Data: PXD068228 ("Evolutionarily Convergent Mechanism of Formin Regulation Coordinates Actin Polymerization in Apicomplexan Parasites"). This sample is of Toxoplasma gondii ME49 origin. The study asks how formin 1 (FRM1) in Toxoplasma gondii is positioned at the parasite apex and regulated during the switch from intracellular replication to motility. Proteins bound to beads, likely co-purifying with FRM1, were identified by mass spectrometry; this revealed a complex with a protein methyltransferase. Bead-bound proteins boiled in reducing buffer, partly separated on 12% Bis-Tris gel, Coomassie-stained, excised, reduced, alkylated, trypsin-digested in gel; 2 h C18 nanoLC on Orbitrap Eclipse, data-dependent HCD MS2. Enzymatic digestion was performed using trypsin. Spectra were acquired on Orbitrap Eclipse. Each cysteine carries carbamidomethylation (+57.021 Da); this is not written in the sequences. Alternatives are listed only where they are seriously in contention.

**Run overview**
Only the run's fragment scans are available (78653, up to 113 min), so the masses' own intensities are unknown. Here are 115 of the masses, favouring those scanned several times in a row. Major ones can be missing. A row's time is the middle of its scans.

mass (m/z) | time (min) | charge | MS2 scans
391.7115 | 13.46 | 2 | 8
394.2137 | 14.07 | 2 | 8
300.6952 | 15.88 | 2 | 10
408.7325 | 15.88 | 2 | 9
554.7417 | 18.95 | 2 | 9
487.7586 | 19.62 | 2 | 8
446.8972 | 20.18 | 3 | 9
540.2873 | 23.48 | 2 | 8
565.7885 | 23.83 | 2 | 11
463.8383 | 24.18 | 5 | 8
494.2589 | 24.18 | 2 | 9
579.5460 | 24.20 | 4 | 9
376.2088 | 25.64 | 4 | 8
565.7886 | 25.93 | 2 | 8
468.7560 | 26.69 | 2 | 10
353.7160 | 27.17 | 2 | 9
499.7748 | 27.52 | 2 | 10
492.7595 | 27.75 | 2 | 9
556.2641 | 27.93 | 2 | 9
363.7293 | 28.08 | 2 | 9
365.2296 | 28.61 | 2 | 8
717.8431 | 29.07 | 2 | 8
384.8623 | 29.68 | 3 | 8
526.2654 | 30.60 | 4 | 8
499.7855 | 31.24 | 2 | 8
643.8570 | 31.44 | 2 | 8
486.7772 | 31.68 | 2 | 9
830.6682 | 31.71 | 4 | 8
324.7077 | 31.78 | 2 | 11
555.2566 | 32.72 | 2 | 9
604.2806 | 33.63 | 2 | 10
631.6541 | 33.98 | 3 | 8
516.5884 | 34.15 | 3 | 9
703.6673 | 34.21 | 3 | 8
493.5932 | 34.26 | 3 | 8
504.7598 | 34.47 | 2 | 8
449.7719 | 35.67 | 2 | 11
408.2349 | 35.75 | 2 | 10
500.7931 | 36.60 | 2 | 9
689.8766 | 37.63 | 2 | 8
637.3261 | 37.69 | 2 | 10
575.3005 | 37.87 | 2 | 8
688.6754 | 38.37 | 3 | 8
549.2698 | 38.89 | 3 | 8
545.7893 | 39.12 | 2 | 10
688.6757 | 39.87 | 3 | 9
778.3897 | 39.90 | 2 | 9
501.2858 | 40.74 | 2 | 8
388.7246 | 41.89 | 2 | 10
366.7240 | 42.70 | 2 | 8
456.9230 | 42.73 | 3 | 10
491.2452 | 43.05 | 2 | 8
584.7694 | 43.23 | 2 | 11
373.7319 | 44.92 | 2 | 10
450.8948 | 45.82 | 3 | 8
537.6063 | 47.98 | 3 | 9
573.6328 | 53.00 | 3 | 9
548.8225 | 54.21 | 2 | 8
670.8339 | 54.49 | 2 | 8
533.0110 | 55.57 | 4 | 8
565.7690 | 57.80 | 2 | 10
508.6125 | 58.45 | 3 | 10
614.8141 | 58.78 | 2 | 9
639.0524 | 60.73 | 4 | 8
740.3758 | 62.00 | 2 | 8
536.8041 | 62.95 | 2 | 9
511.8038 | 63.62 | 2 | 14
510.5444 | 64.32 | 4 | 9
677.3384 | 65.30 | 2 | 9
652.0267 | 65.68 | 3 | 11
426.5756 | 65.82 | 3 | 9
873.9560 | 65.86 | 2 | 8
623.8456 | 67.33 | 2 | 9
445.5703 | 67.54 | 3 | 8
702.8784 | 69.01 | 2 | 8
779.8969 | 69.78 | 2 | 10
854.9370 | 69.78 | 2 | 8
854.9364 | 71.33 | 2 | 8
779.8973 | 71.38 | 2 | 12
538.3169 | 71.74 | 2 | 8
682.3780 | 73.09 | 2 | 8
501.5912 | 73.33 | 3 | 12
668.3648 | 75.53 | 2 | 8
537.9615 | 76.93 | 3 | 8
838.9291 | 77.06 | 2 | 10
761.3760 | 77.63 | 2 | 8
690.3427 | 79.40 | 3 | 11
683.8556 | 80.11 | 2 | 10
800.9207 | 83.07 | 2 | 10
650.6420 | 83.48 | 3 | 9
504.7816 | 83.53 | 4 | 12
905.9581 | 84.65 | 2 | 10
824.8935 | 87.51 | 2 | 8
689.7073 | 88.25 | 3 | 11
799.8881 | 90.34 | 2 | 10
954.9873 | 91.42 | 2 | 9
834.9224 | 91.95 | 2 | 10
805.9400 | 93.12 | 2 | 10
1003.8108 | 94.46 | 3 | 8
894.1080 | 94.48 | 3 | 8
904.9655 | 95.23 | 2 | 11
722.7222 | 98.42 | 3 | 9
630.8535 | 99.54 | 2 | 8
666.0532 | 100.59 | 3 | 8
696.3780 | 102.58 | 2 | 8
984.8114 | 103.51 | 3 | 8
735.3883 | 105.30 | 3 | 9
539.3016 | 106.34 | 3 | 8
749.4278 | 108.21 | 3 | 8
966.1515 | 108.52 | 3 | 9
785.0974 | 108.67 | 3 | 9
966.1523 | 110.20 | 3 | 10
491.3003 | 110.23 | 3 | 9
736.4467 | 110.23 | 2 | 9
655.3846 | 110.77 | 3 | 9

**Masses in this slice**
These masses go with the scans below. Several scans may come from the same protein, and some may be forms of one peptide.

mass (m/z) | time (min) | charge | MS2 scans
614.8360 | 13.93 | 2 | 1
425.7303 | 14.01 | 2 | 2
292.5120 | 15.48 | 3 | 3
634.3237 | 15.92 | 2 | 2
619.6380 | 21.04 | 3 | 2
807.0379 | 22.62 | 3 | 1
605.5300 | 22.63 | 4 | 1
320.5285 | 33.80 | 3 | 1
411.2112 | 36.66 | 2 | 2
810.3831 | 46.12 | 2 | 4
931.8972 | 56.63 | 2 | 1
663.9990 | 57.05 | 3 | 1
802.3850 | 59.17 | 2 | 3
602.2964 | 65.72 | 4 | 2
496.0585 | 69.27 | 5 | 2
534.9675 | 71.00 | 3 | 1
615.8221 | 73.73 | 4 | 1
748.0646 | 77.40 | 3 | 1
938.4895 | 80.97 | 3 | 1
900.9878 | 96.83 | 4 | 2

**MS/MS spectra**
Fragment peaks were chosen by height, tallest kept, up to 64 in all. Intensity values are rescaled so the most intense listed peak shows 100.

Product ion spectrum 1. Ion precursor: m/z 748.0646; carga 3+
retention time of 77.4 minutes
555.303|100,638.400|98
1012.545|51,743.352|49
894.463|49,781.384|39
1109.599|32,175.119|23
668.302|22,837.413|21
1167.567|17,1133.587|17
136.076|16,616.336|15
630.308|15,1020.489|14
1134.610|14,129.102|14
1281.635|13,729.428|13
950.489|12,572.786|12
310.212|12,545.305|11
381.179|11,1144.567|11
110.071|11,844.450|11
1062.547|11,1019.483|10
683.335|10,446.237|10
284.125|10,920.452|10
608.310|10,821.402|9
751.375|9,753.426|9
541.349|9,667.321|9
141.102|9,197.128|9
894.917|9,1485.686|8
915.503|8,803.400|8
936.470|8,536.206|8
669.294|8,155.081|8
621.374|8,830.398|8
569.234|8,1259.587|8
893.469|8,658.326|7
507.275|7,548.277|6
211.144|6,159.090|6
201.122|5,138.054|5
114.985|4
Putative peptide: DTNTHVILPAAPPADLAVSPSR
Assignment confidence: confident, 99%
Competing matches: nothing close
Source protein: Tetratricopeptide repeat-containing protein (TGME49_255340, A0A125YQ18)
Fragment assignments:
- y(11)^2, 555.303
- y(10), 1012.545
- b(8), 894.463
- b(7), 781.384
- y(11), 1109.599
- y(1), 175.119
- b(6), 668.302
- b(11), 1133.587
- y(6), 616.336
- y(7), 729.428
- y(5), 545.305
- PPAD internal, 381.179
- immonium H, 110.071
- y(8), 844.450
- b(10), 1062.547
- y(4), 446.237
- PAD internal, 284.125
- y(9), 915.503
- b(5), 569.234
- LP internal, 211.144

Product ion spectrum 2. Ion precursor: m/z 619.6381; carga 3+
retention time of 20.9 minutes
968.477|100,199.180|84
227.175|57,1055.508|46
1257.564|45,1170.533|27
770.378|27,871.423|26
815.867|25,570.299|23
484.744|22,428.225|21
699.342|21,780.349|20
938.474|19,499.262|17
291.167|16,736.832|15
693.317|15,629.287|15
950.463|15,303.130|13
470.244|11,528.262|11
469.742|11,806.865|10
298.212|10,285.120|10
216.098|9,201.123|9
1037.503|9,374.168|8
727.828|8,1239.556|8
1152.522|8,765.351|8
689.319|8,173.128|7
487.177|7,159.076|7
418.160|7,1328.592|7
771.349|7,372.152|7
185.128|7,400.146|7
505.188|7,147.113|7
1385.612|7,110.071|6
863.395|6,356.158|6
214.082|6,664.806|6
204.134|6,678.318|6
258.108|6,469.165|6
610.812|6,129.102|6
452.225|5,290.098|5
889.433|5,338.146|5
Putative peptide: ILASSGASDSPTAEAAHSGK
Assignment confidence: confident, 99%
Competing matches: nothing close
Source protein: Tetratricopeptide repeat-containing protein (TGME49_255340, A0A125YQ18)
Fragment assignments:
- y(10), 968.477
- a(2), 199.180
- b(2), 227.175
- y(11), 1055.508
- y(13), 1257.564
- y(12), 1170.533
- y(8), 770.378
- y(9), 871.423
- y(18)^2, 815.867
- y(6), 570.299
- y(10)^2, 484.744
- y(4), 428.225
- y(7), 699.342
- y(17)^2, 780.349
- y(5), 499.262
- y(3), 291.167
- y(16)^2, 736.832
- y(15)^2, 693.317
- y(13)^2, 629.287
- y(10)-H2O, 950.463
- ASSG internal, 303.130
- y(11)^2, 528.262
- y(18)-H2O^2, 806.865
- b(3), 298.212
- SGA internal, 216.098
- y(11)-H2O, 1037.503
- y(16)-H2O^2, 727.828
- y(13)-H2O, 1239.556
- y(12)-H2O, 1152.522
- AS internal, 159.076
- y(14), 1328.592
- y(17)-H2O^2, 771.349
- LA internal, 185.128
- y(1), 147.113
- y(15), 1385.612
- immonium H, 110.071
- y(19)-H2O^2, 863.395
- y(14)^2, 664.806
- y(2), 204.134
- y(1)-H2O, 129.102
- SDS internal, 290.098
- b(10), 889.433

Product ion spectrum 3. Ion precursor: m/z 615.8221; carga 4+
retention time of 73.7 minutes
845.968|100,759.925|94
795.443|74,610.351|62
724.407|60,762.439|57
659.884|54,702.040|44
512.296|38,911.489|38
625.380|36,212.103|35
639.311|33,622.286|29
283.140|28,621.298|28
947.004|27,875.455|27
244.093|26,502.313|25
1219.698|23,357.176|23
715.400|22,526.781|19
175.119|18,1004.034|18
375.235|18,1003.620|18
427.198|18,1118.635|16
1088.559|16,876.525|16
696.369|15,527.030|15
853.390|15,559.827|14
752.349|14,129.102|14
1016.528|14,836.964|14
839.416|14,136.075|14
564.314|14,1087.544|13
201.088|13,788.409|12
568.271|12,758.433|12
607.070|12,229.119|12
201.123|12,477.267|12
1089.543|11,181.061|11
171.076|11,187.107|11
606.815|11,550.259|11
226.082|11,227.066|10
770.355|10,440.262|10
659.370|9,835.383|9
Putative peptide: QDLPNAMTAAEVTDKLHLHSIR
Assignment confidence: confident, 99%
Competing matches: nothing close
Source protein: ADP ribosylation factor ARF1 (ARF1, S8GTP2)
Fragment assignments:
- y(15)^2, 845.968
- y(13)^2, 759.925
- y(14)^2, 795.443
- y(10)^2, 610.351
- y(12)^2, 724.407
- y(6), 762.439
- y(11)^2, 659.884
- y(19)^3, 702.040
- y(4), 512.296
- y(16)^2, 911.489
- y(5), 625.380
- PN internal, 212.103
- b(6), 639.311
- b(6)-NH3, 622.286
- PNA internal, 283.140
- b(6)-H2O, 621.298
- y(17)^2, 947.004
- b(2), 244.093
- y(8)^2, 502.313
- y(10), 1219.698
- b(3), 357.176
- y(12)-H2O^2, 715.400
- y(19)^4, 526.781
- y(1), 175.119
- y(18)^2, 1004.034
- y(3), 375.235
- y(8), 1003.620
- y(19)^4 13C, 527.030
- b(8)-H2O, 853.390
- y(9)^2, 559.827
- y(15)-H2O^2, 836.964
- y(15)^3, 564.314
- AE internal, 201.088
- b(5), 568.271
- DL internal, 229.119
- VT internal, 201.123
- b(5)-H2O, 550.259
- b(2)-H2O, 226.082
- b(2)-NH3, 227.066
- b(7), 770.355
- y(11)^3, 440.262

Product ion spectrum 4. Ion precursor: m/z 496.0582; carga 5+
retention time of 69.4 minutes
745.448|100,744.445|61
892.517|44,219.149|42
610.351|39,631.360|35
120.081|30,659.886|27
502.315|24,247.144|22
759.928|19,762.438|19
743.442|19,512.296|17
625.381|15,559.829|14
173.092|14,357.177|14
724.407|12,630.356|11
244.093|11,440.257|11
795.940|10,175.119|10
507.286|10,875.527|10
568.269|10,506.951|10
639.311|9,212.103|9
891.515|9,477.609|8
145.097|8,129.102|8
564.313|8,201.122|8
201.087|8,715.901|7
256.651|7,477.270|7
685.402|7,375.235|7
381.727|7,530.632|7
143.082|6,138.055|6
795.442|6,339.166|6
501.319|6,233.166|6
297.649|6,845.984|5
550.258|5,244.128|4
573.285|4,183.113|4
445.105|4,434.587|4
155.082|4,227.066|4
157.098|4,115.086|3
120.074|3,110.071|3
Compared with scan 3, the neutral mass is about 16.00 Da heavier. Recurring here: that scan's y(9)^2, y(10)^2, y(11)^2, y(11)^3, y(12)^2, y(13)^2, y(14)^2 and y(15)^3.
Putative peptide: QDLPNAM(ox)TAAEVTDKLHLHSIR
Assignment confidence: confident, 99%
Competing matches: nothing close
Source protein: ADP ribosylation factor ARF1 (ARF1, S8GTP2)
Fragment assignments:
- y(10)^2, 610.351
- y(11)^2, 659.886
- y(8)^2, 502.315
- y(13)^2, 759.928
- y(6), 762.438
- y(4), 512.296
- y(5), 625.381
- y(9)^2, 559.829
- b(3), 357.177
- y(12)^2, 724.407
- b(2), 244.093
- y(11)^3, 440.257
- y(14)^2 13C, 795.940
- y(1), 175.119
- y(13)^3 13C, 507.286
- y(7), 875.527
- b(5), 568.269
- y(13)^3, 506.951
- b(6), 639.311
- y(15)^3, 564.313
- y(12)-NH3^2, 715.901
- y(4)^2, 256.651
- y(3), 375.235
- y(6)^2, 381.727
- y(14)^3, 530.632
- y(14)^2, 795.442
- b(3)-H2O, 339.166
- b(5)-H2O, 550.258
- TAA internal, 244.128
- b(2)-NH3, 227.066
- immonium H, 110.071

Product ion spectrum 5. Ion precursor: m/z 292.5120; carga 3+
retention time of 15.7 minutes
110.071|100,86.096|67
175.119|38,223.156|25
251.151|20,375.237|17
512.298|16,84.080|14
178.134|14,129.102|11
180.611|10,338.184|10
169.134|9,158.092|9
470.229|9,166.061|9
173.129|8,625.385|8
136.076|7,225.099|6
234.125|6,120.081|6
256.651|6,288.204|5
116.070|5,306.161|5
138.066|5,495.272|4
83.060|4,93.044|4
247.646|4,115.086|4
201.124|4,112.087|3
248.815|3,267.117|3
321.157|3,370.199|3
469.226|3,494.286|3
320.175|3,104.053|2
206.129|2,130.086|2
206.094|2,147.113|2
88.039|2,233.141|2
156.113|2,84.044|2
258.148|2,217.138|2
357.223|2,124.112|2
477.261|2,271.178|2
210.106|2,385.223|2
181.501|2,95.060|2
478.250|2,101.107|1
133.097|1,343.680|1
Relative to scan 3, this peptide measures about 1584.75 Da lighter. Recurring here: that scan's y(1), y(3), y(4) and y(5).
Putative peptide: LHLHSIR
Assignment confidence: confident, 99%
Competing matches: nothing close
Source protein: ADP ribosylation factor ARF1 (ARF1, S8GTP2)
Fragment assignments:
- immonium H, 110.071
- immonium L/I, 86.096
- y(1), 175.119
- a(2), 223.156
- b(2), 251.151
- y(3), 375.237
- y(4), 512.298
- LHS internal, 338.184
- y(1)-NH3, 158.092
- SI-CO internal, 173.129
- y(5), 625.385
- HS internal, 225.099
- y(4)^2, 256.651
- y(2), 288.204
- y(4)-NH3, 495.272
- y(4)-H2O^2, 247.646
- SI internal, 201.124
- immonium R-NH3, 112.087
- y(4)-H2O, 494.286
- LHS-H2O internal, 320.175
- b(2)-H2O, 233.141
- y(3)-H2O, 357.223
- y(2)-NH3, 271.178

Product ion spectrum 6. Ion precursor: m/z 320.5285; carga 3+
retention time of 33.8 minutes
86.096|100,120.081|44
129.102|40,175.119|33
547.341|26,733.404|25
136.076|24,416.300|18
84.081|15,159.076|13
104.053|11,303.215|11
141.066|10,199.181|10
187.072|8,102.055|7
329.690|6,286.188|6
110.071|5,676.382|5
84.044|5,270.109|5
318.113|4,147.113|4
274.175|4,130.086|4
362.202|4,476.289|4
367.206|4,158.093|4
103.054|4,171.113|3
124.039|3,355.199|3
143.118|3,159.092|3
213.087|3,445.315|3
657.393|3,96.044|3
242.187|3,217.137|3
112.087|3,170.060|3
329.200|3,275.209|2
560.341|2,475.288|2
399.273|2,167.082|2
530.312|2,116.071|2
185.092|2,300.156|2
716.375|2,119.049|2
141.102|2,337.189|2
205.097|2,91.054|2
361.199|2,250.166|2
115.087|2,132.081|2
Putative peptide: LIGEMLKR
Assignment confidence: confident, 99%
Competing matches: nothing close
Source protein: Tetratricopeptide repeat-containing protein (TGME49_255340, A0A125YQ18)
Fragment assignments:
- immonium L/I, 86.096
- y(1), 175.119
- y(4), 547.341
- y(6), 733.404
- y(3), 416.300
- immonium K-NH3, 84.081
- GE-CO internal, 159.076
- immonium M, 104.053
- y(2), 303.215
- a(2), 199.181
- GE internal, 187.072
- immonium E, 102.055
- y(5)-H2O^2, 329.690
- y(2)-NH3, 286.188
- y(5), 676.382
- immonium E-H2O, 84.044
- GEM internal, 318.113
- y(4)^2, 274.175
- y(6)^2, 367.206
- y(1)-NH3, 158.093
- IG internal, 171.113
- IG-CO internal, 143.118
- LK internal, 242.187
- immonium R-NH3, 112.087
- y(3)-NH3, 399.273
- y(4)-NH3, 530.312
- IGE internal, 300.156
- y(6)-NH3, 716.375

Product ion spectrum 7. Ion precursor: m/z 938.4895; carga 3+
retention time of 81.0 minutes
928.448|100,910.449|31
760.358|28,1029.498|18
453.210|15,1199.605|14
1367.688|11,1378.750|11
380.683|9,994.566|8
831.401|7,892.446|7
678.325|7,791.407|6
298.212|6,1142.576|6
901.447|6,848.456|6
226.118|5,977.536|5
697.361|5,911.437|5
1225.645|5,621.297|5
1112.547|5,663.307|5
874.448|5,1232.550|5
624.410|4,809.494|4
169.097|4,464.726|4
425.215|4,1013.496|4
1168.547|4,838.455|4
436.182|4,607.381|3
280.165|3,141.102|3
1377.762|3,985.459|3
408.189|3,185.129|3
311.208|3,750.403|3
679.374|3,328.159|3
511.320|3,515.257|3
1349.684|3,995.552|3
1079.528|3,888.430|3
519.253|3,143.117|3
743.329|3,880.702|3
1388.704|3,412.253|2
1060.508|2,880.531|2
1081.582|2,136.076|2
Putative peptide: ALLLNVNAANPPSGNPAGLTPAPGSGEASR
Assignment confidence: confident, 99%
Competing matches: nothing close
Source protein: Tetratricopeptide repeat-containing protein (TGME49_255340, A0A125YQ18)
Fragment assignments:
- y(10), 928.448
- y(20)^2, 910.449
- y(8), 760.358
- y(11), 1029.498
- PPSGN internal, 453.210
- y(13), 1199.605
- y(15), 1367.688
- y(8)^2, 380.683
- b(10), 994.566
- y(9), 831.401
- b(3), 298.212
- y(12), 1142.576
- y(20)-H2O^2, 901.447
- PAG internal, 226.118
- b(10)-NH3, 977.536
- y(7), 663.307
- b(6), 624.410
- b(8), 809.494
- PA internal, 169.097
- y(10)^2, 464.726
- b(6)-NH3, 607.381
- PA-CO internal, 141.102
- b(2), 185.129
- NVN internal, 328.159
- y(11)^2, 515.257
- y(15)-H2O, 1349.684
- y(5), 519.253
- y(8)-NH3, 743.329
- b(9), 880.531

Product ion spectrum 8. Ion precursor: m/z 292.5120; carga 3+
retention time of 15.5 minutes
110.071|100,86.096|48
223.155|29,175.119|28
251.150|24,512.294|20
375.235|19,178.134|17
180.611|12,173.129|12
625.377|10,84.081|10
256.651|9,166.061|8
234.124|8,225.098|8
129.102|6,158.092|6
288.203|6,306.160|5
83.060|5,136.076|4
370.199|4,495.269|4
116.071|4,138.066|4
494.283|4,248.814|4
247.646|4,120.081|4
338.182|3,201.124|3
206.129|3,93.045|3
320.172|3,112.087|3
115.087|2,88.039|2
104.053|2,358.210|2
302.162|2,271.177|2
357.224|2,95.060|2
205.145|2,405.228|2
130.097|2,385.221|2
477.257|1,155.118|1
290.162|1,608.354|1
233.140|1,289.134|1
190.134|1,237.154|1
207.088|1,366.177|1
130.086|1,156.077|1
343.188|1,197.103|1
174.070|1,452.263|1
The same precursor as scan 5 and at about the same time. Recurring here: that scan's b(2), y(1), y(2), y(3), y(4), y(4)^2 and y(5).
Putative peptide: LHLHSIR
Assignment confidence: confident, 99%
Competing matches: nothing close
Source protein: ADP ribosylation factor ARF1 (ARF1, S8GTP2)
Fragment assignments:
- immonium H, 110.071
- immonium L/I, 86.096
- a(2), 223.155
- y(1), 175.119
- b(2), 251.150
- y(4), 512.294
- y(3), 375.235
- SI-CO internal, 173.129
- y(5), 625.377
- y(4)^2, 256.651
- HS internal, 225.098
- y(1)-NH3, 158.092
- y(2), 288.203
- y(4)-NH3, 495.269
- y(4)-H2O, 494.283
- y(4)-H2O^2, 247.646
- LHS internal, 338.182
- SI internal, 201.124
- LHS-H2O internal, 320.172
- immonium R-NH3, 112.087
- y(3)-NH3, 358.210
- y(2)-NH3, 271.177
- y(3)-H2O, 357.224
- y(5)-NH3, 608.354
- b(2)-H2O, 233.140
- HS-H2O internal, 207.088
- HS-CO internal, 197.103

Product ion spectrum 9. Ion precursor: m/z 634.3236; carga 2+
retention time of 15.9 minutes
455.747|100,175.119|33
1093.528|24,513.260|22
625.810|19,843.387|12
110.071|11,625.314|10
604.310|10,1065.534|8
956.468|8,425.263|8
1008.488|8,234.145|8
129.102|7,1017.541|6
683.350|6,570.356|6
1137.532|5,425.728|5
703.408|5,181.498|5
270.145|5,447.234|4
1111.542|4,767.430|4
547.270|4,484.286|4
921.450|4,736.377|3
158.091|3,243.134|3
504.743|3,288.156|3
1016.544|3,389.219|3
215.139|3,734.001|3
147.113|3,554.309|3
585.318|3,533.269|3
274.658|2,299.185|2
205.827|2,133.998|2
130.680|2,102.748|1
Putative peptide: IEDAREELHR
Assignment confidence: confident, 99%
Competing matches: nothing close
Source protein: ADP ribosylation factor ARF1 (ARF1, S8GTP2)
Fragment assignments:
- y(7)^2, 455.747
- y(1), 175.119
- b(9), 1093.528
- y(8)^2, 513.260
- parent-NH3^2, 625.810
- b(7), 843.387
- immonium H, 110.071
- parent-H2O^2, 625.314
- a(9), 1065.534
- b(8), 956.468
- y(3), 425.263
- y(8)-NH3, 1008.488
- y(5), 683.350
- y(9)-NH3, 1137.532
- y(7)-NH3^2, 447.234
- b(9)^2, 547.270
- y(1)-NH3, 158.091
- b(2), 243.134
- y(8)-NH3^2, 504.743
- a(2), 215.139
- y(4), 554.309

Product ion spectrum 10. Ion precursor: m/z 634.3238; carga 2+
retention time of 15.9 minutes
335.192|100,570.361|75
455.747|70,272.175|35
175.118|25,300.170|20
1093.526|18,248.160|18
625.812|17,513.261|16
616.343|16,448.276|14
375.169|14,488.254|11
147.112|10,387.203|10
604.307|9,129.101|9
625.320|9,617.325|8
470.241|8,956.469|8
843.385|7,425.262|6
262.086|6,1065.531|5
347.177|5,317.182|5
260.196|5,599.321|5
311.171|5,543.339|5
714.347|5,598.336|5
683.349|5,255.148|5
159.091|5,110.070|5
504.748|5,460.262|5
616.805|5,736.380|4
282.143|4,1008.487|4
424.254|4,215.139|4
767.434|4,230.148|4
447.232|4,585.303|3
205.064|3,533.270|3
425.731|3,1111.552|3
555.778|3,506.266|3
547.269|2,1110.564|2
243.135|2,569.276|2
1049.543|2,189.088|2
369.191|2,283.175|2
Same precursor as scan 9 and at about the same time. The peaks in common include scan 9's b(8), b(9), b(9)^2, y(1), y(3), y(5), y(7)^2 and y(8)^2.
Putative peptide: IEDAREELHR
Assignment confidence: confident, 99%
Competing matches: nothing close
Source protein: ADP ribosylation factor ARF1 (ARF1, S8GTP2)
Fragment assignments:
- y(7)^2, 455.747
- y(1), 175.118
- b(9), 1093.526
- parent-NH3^2, 625.812
- y(8)^2, 513.261
- parent-H2O^2, 625.320
- b(8), 956.469
- b(7), 843.385
- y(3), 425.262
- a(9), 1065.531
- b(6), 714.347
- y(5), 683.349
- immonium H, 110.070
- y(8)-NH3^2, 504.748
- y(8)-NH3, 1008.487
- a(2), 215.139
- y(7)-NH3^2, 447.232
- b(5), 585.303
- b(9)^2, 547.269
- b(2), 243.135

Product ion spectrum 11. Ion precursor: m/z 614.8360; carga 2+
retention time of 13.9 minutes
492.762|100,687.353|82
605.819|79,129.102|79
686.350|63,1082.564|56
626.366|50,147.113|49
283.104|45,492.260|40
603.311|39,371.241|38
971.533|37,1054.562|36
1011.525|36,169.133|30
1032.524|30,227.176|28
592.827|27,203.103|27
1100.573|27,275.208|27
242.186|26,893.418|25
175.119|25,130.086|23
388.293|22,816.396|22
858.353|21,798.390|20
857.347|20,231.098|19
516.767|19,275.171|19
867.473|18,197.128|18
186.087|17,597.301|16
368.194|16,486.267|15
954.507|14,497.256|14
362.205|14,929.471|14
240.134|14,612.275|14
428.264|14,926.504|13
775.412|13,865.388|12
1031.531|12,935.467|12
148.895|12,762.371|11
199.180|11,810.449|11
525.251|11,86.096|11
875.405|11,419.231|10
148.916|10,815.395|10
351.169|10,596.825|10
Putative peptide: RLGTPTPSGSGAK
Assignment confidence: confident, 98%
Competing matches: nothing close
Source protein: Tetratricopeptide repeat-containing protein (TGME49_255340, A0A125YQ18)
Fragment assignments:
- y(1)-H2O, 129.102
- y(8)-H2O, 686.350
- b(12), 1082.564
- b(6), 626.366
- y(1), 147.113
- y(7), 603.311
- y(12)-H2O, 1054.562
- b(11), 1011.525
- y(1)-NH3, 130.086
- y(3), 275.171
- b(9), 867.473
- b(10), 954.507
- b(11)-H2O^2, 497.256
- y(4), 362.205
- b(4), 428.264
- a(10), 926.504
- b(8), 810.449
- immonium L/I, 86.096
- y(5), 419.231

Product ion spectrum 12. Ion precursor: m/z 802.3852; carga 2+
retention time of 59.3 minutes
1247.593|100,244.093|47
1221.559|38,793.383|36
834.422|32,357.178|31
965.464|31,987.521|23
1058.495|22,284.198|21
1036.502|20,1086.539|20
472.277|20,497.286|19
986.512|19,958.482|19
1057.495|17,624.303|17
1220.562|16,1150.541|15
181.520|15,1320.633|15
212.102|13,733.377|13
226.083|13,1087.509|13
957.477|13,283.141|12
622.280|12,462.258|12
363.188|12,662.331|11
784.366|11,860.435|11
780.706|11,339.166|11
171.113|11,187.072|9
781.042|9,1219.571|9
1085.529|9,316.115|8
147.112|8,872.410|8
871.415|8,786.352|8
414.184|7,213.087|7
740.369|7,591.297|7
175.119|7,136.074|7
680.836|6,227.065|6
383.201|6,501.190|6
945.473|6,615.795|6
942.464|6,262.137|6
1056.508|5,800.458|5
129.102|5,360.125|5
Against scan 3, the neutral mass is about 856.50 Da lighter. Recurring here: that scan's b(2) and b(3). Shifted by that mass: scan 3's y(8) to 147.112 (y(1) here), y(10) to 363.188 (y(3) here).
Putative peptide: QDLPNAMTAAEVTDK
Assignment confidence: confident, 99%
Competing matches: nothing close
Source protein: ADP ribosylation factor ARF1 (ARF1, S8GTP2)
Fragment assignments:
- y(12), 1247.593
- b(2), 244.093
- parent-H2O^2, 793.383
- y(8), 834.422
- b(3), 357.178
- y(9), 965.464
- y(10), 1036.502
- y(12)^2, 624.303
- y(11), 1150.541
- PN internal, 212.102
- y(7), 733.377
- b(2)-H2O, 226.083
- PNA internal, 283.141
- b(6)-NH3, 622.280
- y(4), 462.258
- y(3), 363.188
- y(6), 662.331
- b(3)-H2O, 339.166
- y(1), 147.112
- PNAM internal, 414.184
- y(5), 591.297
- y(13)^2, 680.836
- b(2)-NH3, 227.065
- y(12)-NH3^2, 615.795
- y(2), 262.137
- y(1)-H2O, 129.102

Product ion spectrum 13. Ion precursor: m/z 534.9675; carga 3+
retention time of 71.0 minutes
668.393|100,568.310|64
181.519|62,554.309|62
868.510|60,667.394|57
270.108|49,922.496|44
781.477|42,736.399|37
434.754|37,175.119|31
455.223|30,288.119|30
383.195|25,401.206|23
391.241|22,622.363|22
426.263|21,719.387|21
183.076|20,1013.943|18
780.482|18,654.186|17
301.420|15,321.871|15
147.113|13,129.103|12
Putative peptide: KDPNLLSVNSGAFLK
Assignment confidence: fairly confident, 90%
Competing matches: nothing close
Source protein: Tetratricopeptide repeat-containing protein (TGME49_255340, A0A125YQ18)
Fragment assignments:
- b(5), 568.310
- y(9), 922.496
- y(7), 736.399
- b(4), 455.223
- y(6), 622.363
- y(1), 147.113
- y(1)-H2O, 129.103

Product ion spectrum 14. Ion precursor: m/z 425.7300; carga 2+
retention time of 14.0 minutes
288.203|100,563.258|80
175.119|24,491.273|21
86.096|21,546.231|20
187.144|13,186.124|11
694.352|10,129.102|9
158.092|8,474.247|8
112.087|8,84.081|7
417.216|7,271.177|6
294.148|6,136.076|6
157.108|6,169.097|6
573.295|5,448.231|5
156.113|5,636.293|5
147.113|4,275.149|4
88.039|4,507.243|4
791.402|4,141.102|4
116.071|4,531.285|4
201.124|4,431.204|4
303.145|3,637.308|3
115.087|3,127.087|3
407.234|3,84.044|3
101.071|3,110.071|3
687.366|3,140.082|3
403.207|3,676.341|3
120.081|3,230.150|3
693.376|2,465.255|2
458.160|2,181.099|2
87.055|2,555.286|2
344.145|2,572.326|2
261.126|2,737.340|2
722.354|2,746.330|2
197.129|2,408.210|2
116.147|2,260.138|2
Putative peptide: RYGADLR
Assignment confidence: confident, 99%
Competing matches: nothing close
Source protein: Tetratricopeptide repeat-containing protein (TGME49_255340, A0A125YQ18)
Fragment assignments:
- y(2), 288.203
- b(5), 563.258
- y(1), 175.119
- immonium L/I, 86.096
- b(5)-NH3, 546.231
- y(6), 694.352
- y(1)-NH3, 158.092
- immonium R-NH3, 112.087
- parent-NH3^2, 417.216
- y(2)-NH3, 271.177
- immonium Y, 136.076
- y(1)-H2O, 157.108
- b(4), 448.231
- immonium D, 88.039
- y(5), 531.285
- b(4)-NH3, 431.204
- b(2)-NH3, 303.145
- b(6), 676.341

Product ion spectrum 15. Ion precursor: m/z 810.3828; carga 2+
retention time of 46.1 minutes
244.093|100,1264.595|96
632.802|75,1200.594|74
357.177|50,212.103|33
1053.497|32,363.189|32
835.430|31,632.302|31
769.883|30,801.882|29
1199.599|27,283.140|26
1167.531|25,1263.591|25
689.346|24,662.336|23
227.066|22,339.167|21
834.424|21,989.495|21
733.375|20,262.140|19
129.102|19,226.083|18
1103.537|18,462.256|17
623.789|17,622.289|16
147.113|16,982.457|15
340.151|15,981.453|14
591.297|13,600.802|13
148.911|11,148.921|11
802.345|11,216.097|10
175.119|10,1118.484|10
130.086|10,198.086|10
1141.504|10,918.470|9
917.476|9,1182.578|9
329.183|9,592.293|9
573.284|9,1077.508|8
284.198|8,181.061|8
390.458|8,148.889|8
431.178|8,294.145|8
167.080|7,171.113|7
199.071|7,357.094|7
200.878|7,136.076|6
Compared with scan 12, this peptide measures about 16.00 Da heavier. Shared peaks include that scan's y(1), y(2), y(3), y(4), y(5), y(6), y(7) and y(8). Moved by the same mass, divided by the ion's charge: scan 12's y(9) to 981.453, y(12) to 1263.591, y(12)^2 to 632.302.
Putative peptide: QDLPNAM(ox)TAAEVTDK
Assignment confidence: confident, 99%
Competing matches: nothing close
Source protein: ADP ribosylation factor ARF1 (ARF1, S8GTP2)
Fragment assignments:
- b(2), 244.093
- b(3), 357.177
- PN internal, 212.103
- y(3), 363.189
- y(12)^2, 632.302
- parent-NH3^2, 801.882
- y(12)-CH4SO, 1199.599
- PNA internal, 283.140
- y(12), 1263.591
- y(6), 662.336
- b(2)-NH3, 227.066
- b(3)-H2O, 339.167
- y(8), 834.424
- y(7), 733.375
- y(2), 262.140
- y(1)-H2O, 129.102
- b(2)-H2O, 226.083
- y(4), 462.256
- y(12)-NH3^2, 623.789
- b(6)-NH3, 622.289
- y(1), 147.113
- y(9) 13C, 982.457
- b(3)-NH3, 340.151
- y(9), 981.453
- y(5), 591.297
- a(2), 216.097
- y(1)-NH3, 130.086
- a(3), 329.183
- y(5)-H2O, 573.284

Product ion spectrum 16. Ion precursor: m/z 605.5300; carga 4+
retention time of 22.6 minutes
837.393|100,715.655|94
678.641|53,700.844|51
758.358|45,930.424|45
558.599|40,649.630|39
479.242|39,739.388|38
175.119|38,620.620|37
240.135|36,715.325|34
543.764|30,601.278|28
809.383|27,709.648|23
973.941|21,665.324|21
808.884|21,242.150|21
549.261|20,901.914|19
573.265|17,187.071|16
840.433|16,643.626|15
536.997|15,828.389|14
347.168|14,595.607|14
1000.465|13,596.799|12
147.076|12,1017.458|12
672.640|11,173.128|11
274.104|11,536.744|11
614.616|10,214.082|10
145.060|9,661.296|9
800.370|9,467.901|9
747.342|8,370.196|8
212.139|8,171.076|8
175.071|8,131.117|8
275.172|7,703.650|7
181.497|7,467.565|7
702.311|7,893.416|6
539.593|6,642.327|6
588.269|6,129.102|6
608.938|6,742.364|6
Putative peptide: GSLQSSGEGTDAKDEVREPEGDR
Assignment confidence: confident, 99%
Competing matches: nothing close
Source protein: Tetratricopeptide repeat-containing protein (TGME49_255340, A0A125YQ18)
Fragment assignments:
- y(15)^2, 837.393
- y(19)^3, 678.641
- y(12)^2, 700.844
- y(13)^2, 758.358
- y(17)^2, 930.424
- y(15)^3, 558.599
- y(18)^3, 649.630
- y(8)^2, 479.242
- y(1), 175.119
- y(17)^3, 620.620
- b(3)-H2O, 240.135
- y(9)^2, 543.764
- y(10)^2, 601.278
- y(14)^2 13C, 809.383
- y(18)^2, 973.941
- y(11)^2, 665.324
- y(14)^2, 808.884
- LQ internal, 242.150
- y(16)^2, 901.914
- y(5), 573.265
- GE internal, 187.071
- y(15)-H2O^2, 828.389
- y(3), 347.168
- SS-CO internal, 147.076
- y(19)^2, 1017.458
- SGE internal, 274.104
- b(2), 145.060
- y(14)-NH3^2, 800.370
- y(12)^3 13C, 467.901
- SS internal, 175.071
- y(12)^3, 467.565
- y(6), 702.311
- y(14)^3, 539.593

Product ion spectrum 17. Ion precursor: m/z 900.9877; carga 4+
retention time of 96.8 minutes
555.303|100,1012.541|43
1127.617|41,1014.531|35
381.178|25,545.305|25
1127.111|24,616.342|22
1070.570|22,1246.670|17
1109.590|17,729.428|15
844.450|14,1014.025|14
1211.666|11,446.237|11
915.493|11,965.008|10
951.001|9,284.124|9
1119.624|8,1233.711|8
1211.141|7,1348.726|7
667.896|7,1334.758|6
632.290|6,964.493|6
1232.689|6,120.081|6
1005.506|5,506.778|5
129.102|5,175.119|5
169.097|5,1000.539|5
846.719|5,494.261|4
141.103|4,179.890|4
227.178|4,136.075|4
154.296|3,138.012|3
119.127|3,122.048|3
Relative to scan 1, the neutral mass is about 1358.75 Da heavier. The peaks in common include scan 1's y(5), y(6), y(7), y(8), y(9), y(10), y(11) and y(11)^2.
Putative peptide: SSSAGELLYLPIKDTNTHVILPAAPPADLAVSPSR
Assignment confidence: fairly confident, 90%
Competing matches: nothing close
Source protein: Tetratricopeptide repeat-containing protein (TGME49_255340, A0A125YQ18)
Fragment assignments:
- y(11)^2, 555.303
- y(10), 1012.541
- b(21)^2 13C, 1127.617
- PPAD internal, 381.178
- y(5), 545.305
- b(21)^2, 1127.111
- y(6), 616.342
- b(20)^2, 1070.570
- b(24)^2, 1246.670
- y(11), 1109.590
- y(7), 729.428
- y(8), 844.450
- b(19)^2, 1014.025
- y(4), 446.237
- y(9), 915.493
- PAD internal, 284.124
- y(14), 1348.726
- b(7), 632.290
- b(18)^2, 964.493
- b(19)-NH3^2, 1005.506
- y(10)^2, 506.778
- y(1), 175.119
- PA internal, 169.097
- PPADL internal, 494.261
- PA-CO internal, 141.103
- LL internal, 227.178
- immonium Y, 136.075

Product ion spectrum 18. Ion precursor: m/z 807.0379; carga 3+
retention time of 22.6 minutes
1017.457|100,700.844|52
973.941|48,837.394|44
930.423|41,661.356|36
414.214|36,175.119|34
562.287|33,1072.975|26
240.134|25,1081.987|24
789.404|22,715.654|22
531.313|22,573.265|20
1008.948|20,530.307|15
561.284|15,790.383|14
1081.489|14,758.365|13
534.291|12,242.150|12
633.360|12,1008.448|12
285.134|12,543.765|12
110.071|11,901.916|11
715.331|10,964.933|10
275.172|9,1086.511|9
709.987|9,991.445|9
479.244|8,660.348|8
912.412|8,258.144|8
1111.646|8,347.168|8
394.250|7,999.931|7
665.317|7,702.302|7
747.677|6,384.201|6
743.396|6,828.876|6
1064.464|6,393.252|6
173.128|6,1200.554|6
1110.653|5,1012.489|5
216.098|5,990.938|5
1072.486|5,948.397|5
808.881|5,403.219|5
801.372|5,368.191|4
Same neutral mass as scan 16, in a different charge state and at about the same time. Shared peaks include that scan's y(12)^2, y(13)^2, y(14)^2, y(15)^2, y(16)^2, y(17)^2, y(18)^2 and y(19)^2.
Putative peptide: GSLQSSGEGTDAKDEVREPEGDR
Assignment confidence: confident, 99%
Competing matches: nothing close
Source protein: Tetratricopeptide repeat-containing protein (TGME49_255340, A0A125YQ18)
Fragment assignments:
- y(19)^2, 1017.457
- y(12)^2, 700.844
- y(18)^2, 973.941
- y(15)^2, 837.394
- y(17)^2, 930.423
- y(1), 175.119
- y(20)-NH3^2, 1072.975
- b(3)-H2O, 240.134
- y(20)^2 13C, 1081.987
- y(5), 573.265
- y(19)-NH3^2, 1008.948
- y(20)^2, 1081.489
- y(13)^2, 758.365
- LQ internal, 242.150
- y(19)-H2O^2, 1008.448
- y(9)^2, 543.765
- y(16)^2, 901.916
- y(18)-H2O^2, 964.933
- y(9), 1086.511
- y(8)^2, 479.244
- b(3), 258.144
- y(3), 347.168
- y(11)^2, 665.317
- y(6), 702.302
- y(15)-NH3^2, 828.876
- b(13)-H2O, 1200.554
- QS internal, 216.098
- y(20)-H2O^2, 1072.486
- y(14)^2, 808.881
- parent-NH3^3, 801.372
- b(4)-H2O, 368.191

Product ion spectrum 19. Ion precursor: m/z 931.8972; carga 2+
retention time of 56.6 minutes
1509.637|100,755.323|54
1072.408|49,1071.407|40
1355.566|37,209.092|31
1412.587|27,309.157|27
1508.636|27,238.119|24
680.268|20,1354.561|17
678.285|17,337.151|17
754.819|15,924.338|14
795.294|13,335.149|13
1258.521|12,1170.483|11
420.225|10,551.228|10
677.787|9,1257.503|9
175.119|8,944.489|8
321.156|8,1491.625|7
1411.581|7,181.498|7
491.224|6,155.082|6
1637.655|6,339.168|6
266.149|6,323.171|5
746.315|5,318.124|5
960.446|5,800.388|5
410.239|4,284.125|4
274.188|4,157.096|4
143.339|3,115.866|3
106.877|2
Putative peptide: EPGAPGPSVFEDESECR
Assignment confidence: confident, 99%
Competing matches: nothing close
Source protein: Tetratricopeptide repeat-containing protein (TGME49_255340, A0A125YQ18)
Fragment assignments:
- y(8) 13C, 1072.408
- y(8), 1071.407
- b(2)-H2O, 209.092
- y(13), 1508.636
- y(5), 680.268
- y(11), 1354.561
- b(4)-H2O, 337.151
- y(13)^2, 754.819
- y(7), 924.338
- y(6), 795.294
- y(2), 335.149
- y(9), 1170.483
- y(4), 551.228
- y(11)^2, 677.787
- y(10), 1257.503
- y(1), 175.119
- y(13)-NH3, 1491.625
- y(12), 1411.581
- b(6)-H2O, 491.224
- PGPS internal, 339.168
- PGAP internal, 323.171
- y(13)-NH3^2, 746.315
- y(2)-NH3, 318.124
- b(3), 284.125

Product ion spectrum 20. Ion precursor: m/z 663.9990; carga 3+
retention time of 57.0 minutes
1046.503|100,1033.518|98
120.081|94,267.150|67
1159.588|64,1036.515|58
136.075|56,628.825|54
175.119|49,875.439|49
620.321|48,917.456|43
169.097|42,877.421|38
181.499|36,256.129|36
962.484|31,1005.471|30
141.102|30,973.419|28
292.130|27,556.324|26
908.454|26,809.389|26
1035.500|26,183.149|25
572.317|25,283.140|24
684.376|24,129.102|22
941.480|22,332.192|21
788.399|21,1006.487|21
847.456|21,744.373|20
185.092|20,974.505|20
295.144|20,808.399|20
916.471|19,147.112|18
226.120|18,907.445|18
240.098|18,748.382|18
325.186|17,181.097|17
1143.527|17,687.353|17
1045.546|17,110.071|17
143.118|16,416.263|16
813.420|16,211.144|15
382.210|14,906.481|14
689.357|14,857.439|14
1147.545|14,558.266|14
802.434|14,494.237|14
Putative peptide: GPQVAYAGLQQEQGM(ox)LQR
Assignment confidence: confident, 99%
Competing matches: nothing close
Source protein: Tetratricopeptide repeat-containing protein (TGME49_255340, A0A125YQ18)
Fragment assignments:
- immonium Y, 136.075
- y(1), 175.119
- y(5), 620.321
- y(7), 877.421
- y(8), 1005.471
- y(5)-CH4SO, 556.324
- b(3), 283.140
- y(6)-CH4SO, 684.376
- y(8)-CH4SO, 941.480
- b(8), 744.373
- y(6), 748.382
- b(7), 687.353
- y(3), 416.263
- y(7)-CH4SO, 813.420
- b(4), 382.210
- b(9), 857.439
- y(9)-H2O^2, 558.266
- y(8)-H2O^2, 494.237

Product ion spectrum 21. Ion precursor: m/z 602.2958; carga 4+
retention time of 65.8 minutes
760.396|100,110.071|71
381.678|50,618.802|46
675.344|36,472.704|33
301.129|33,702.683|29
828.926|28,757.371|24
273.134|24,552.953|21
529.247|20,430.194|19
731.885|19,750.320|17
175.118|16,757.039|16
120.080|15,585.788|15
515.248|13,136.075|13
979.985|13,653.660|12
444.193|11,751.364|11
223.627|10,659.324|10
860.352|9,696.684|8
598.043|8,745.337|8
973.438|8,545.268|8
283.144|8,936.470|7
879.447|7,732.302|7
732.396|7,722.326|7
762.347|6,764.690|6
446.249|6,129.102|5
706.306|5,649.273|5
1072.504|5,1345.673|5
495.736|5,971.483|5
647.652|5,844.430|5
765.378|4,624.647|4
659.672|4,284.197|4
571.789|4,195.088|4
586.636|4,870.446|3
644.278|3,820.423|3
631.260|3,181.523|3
Putative peptide: HYFSNTHGLIFVIDSNDRDR
Assignment confidence: confident, 99%
Competing matches: nothing close
Source protein: ADP ribosylation factor ARF1 (ARF1, S8GTP2)
Fragment assignments:
- y(13)^2, 760.396
- immonium H, 110.071
- y(6)^2, 381.678
- y(10)^2, 618.802
- y(11)^2, 675.344
- b(8)^2, 472.704
- b(2), 301.129
- y(18)^3, 702.683
- y(14)^2, 828.926
- y(19)^3 13C, 757.371
- a(2), 273.134
- y(14)^3, 552.953
- b(9)^2, 529.247
- IDSN internal, 430.194
- y(12)^2, 731.885
- b(6), 750.320
- y(1), 175.118
- y(19)^3, 757.039
- immonium F, 120.080
- b(10)^2, 585.788
- immonium Y, 136.075
- y(17)^2, 979.985
- y(17)^3, 653.660
- b(7)^2, 444.193
- y(3)^2, 223.627
- b(11)^2, 659.324
- y(7)-NH3, 860.352
- parent-NH3^4, 598.043
- y(8)-NH3, 973.438
- y(9)^2, 545.268
- y(16)^2, 936.470
- y(15)^2, 879.447
- b(6)-H2O, 732.302
- a(6), 722.326
- y(6), 762.347
- y(3), 446.249
- b(5), 649.273
- y(9)-NH3, 1072.504
- y(8)^2, 495.736
- y(16)^3, 624.647
- GLI internal, 284.197
- HG internal, 195.088
- y(15)^3, 586.636
- y(15)-H2O^2, 870.446
- b(5)-H2O, 631.260

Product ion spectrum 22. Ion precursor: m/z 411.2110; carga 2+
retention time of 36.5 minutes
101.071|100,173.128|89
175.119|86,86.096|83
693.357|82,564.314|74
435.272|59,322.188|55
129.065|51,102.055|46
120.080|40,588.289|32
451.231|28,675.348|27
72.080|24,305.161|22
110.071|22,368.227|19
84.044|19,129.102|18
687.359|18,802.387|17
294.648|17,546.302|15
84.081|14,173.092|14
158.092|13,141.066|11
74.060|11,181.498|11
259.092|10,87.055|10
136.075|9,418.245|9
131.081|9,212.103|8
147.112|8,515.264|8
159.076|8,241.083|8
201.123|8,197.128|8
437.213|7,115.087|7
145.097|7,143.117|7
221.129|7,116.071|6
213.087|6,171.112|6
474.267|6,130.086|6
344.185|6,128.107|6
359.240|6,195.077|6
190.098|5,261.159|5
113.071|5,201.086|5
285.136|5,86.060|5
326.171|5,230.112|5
Putative peptide: GAEELFR
Assignment confidence: confident, 99%
Competing matches: nothing close
Source protein: Tetratricopeptide repeat-containing protein (TGME49_255340, A0A125YQ18)
Fragment assignments:
- a(2), 101.071
- y(1), 175.119
- immonium L/I, 86.096
- y(5), 693.357
- y(4), 564.314
- y(3), 435.272
- y(2), 322.188
- b(2), 129.065
- immonium E, 102.055
- immonium F, 120.080
- y(5)-H2O, 675.348
- y(2)-NH3, 305.161
- immonium E-H2O, 84.044
- y(4)-H2O, 546.302
- AE-CO internal, 173.092
- y(1)-NH3, 158.092
- EE internal, 259.092
- y(3)-NH3, 418.245
- EE-H2O internal, 241.083
- LF internal, 261.159
- AE internal, 201.086
- a(3), 230.112

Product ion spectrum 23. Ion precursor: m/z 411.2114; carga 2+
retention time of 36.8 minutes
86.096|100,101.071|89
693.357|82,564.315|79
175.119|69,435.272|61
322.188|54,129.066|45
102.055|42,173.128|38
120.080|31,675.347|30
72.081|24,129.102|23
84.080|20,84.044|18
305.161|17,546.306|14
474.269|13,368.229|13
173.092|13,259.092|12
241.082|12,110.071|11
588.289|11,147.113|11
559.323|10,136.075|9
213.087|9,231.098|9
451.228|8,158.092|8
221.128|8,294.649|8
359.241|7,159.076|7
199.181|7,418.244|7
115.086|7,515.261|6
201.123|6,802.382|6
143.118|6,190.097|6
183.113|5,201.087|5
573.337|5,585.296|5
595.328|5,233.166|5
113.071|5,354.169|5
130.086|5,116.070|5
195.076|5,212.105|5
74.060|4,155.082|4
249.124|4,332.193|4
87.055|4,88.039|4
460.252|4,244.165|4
The same precursor as scan 22 and at about the same time. Shared peaks include that scan's b(2), y(1), y(2), y(3), y(4) and y(5).
Putative peptide: GAEELFR
Assignment confidence: confident, 99%
Competing matches: nothing close
Source protein: Tetratricopeptide repeat-containing protein (TGME49_255340, A0A125YQ18)
Fragment assignments:
- immonium L/I, 86.096
- a(2), 101.071
- y(5), 693.357
- y(4), 564.315
- y(1), 175.119
- y(3), 435.272
- y(2), 322.188
- b(2), 129.066
- immonium E, 102.055
- immonium F, 120.080
- y(5)-H2O, 675.347
- immonium E-H2O, 84.044
- y(2)-NH3, 305.161
- y(4)-H2O, 546.306
- AE-CO internal, 173.092
- EE internal, 259.092
- EE-H2O internal, 241.082
- EE-CO internal, 231.098
- y(1)-NH3, 158.092
- y(3)-NH3, 418.244
- AE internal, 201.087

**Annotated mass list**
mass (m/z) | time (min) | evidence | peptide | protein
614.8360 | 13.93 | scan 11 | RLGTPTPSGSGAK | Tetratricopeptide repeat-containing protein (A0A125YQ18)
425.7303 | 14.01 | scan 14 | RYGADLR | Tetratricopeptide repeat-containing protein (A0A125YQ18)
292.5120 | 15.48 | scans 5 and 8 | LHLHSIR | ARF1
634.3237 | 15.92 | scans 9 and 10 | IEDAREELHR | ARF1
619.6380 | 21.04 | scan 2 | ILASSGASDSPTAEAAHSGK | Tetratricopeptide repeat-containing protein (A0A125YQ18)
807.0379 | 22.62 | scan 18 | GSLQSSGEGTDAKDEVREPEGDR | Tetratricopeptide repeat-containing protein (A0A125YQ18)
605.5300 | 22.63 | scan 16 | GSLQSSGEGTDAKDEVREPEGDR | Tetratricopeptide repeat-containing protein (A0A125YQ18)
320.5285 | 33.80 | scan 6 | LIGEMLKR | Tetratricopeptide repeat-containing protein (A0A125YQ18)
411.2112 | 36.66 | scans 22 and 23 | GAEELFR | Tetratricopeptide repeat-containing protein (A0A125YQ18)
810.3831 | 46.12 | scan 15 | QDLPNAM(ox)TAAEVTDK | ARF1
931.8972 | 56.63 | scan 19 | EPGAPGPSVFEDESECR | Tetratricopeptide repeat-containing protein (A0A125YQ18)
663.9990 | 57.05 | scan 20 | GPQVAYAGLQQEQGM(ox)LQR | Tetratricopeptide repeat-containing protein (A0A125YQ18)
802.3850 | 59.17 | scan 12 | QDLPNAMTAAEVTDK | ARF1
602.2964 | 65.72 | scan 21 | HYFSNTHGLIFVIDSNDRDR | ARF1
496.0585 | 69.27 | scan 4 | QDLPNAM(ox)TAAEVTDKLHLHSIR | ARF1
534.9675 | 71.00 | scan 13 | KDPNLLSVNSGAFLK | Tetratricopeptide repeat-containing protein (A0A125YQ18)
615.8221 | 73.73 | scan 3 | QDLPNAMTAAEVTDKLHLHSIR | ARF1
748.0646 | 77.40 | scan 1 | DTNTHVILPAAPPADLAVSPSR | Tetratricopeptide repeat-containing protein (A0A125YQ18)
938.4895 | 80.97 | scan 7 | ALLLNVNAANPPSGNPAGLTPAPGSGEASR | Tetratricopeptide repeat-containing protein (A0A125YQ18)
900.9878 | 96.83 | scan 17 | SSSAGELLYLPIKDTNTHVILPAAPPADLAVSPSR | Tetratricopeptide repeat-containing protein (A0A125YQ18)

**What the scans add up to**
- Scans 1, 2, 6, 7, 11, 13, 14, 16, 17, 18, 19, 20, 22 and 23: 12 peptides of Tetratricopeptide repeat-containing protein (TGME49_255340, A0A125YQ18). These scans cover residues 16-50, 60-84, 150-172, 243-257, 261-290, 301-313, 318-335, 343-349, 407-426 and 435-441 of its 1697 residues.
- Scans 3, 4, 5, 8, 9, 10, 12, 15 and 21: 5 peptides of ADP ribosylation factor ARF1 (ARF1, S8GTP2). These scans cover residues 451-480 and 499-520 of its 554 residues.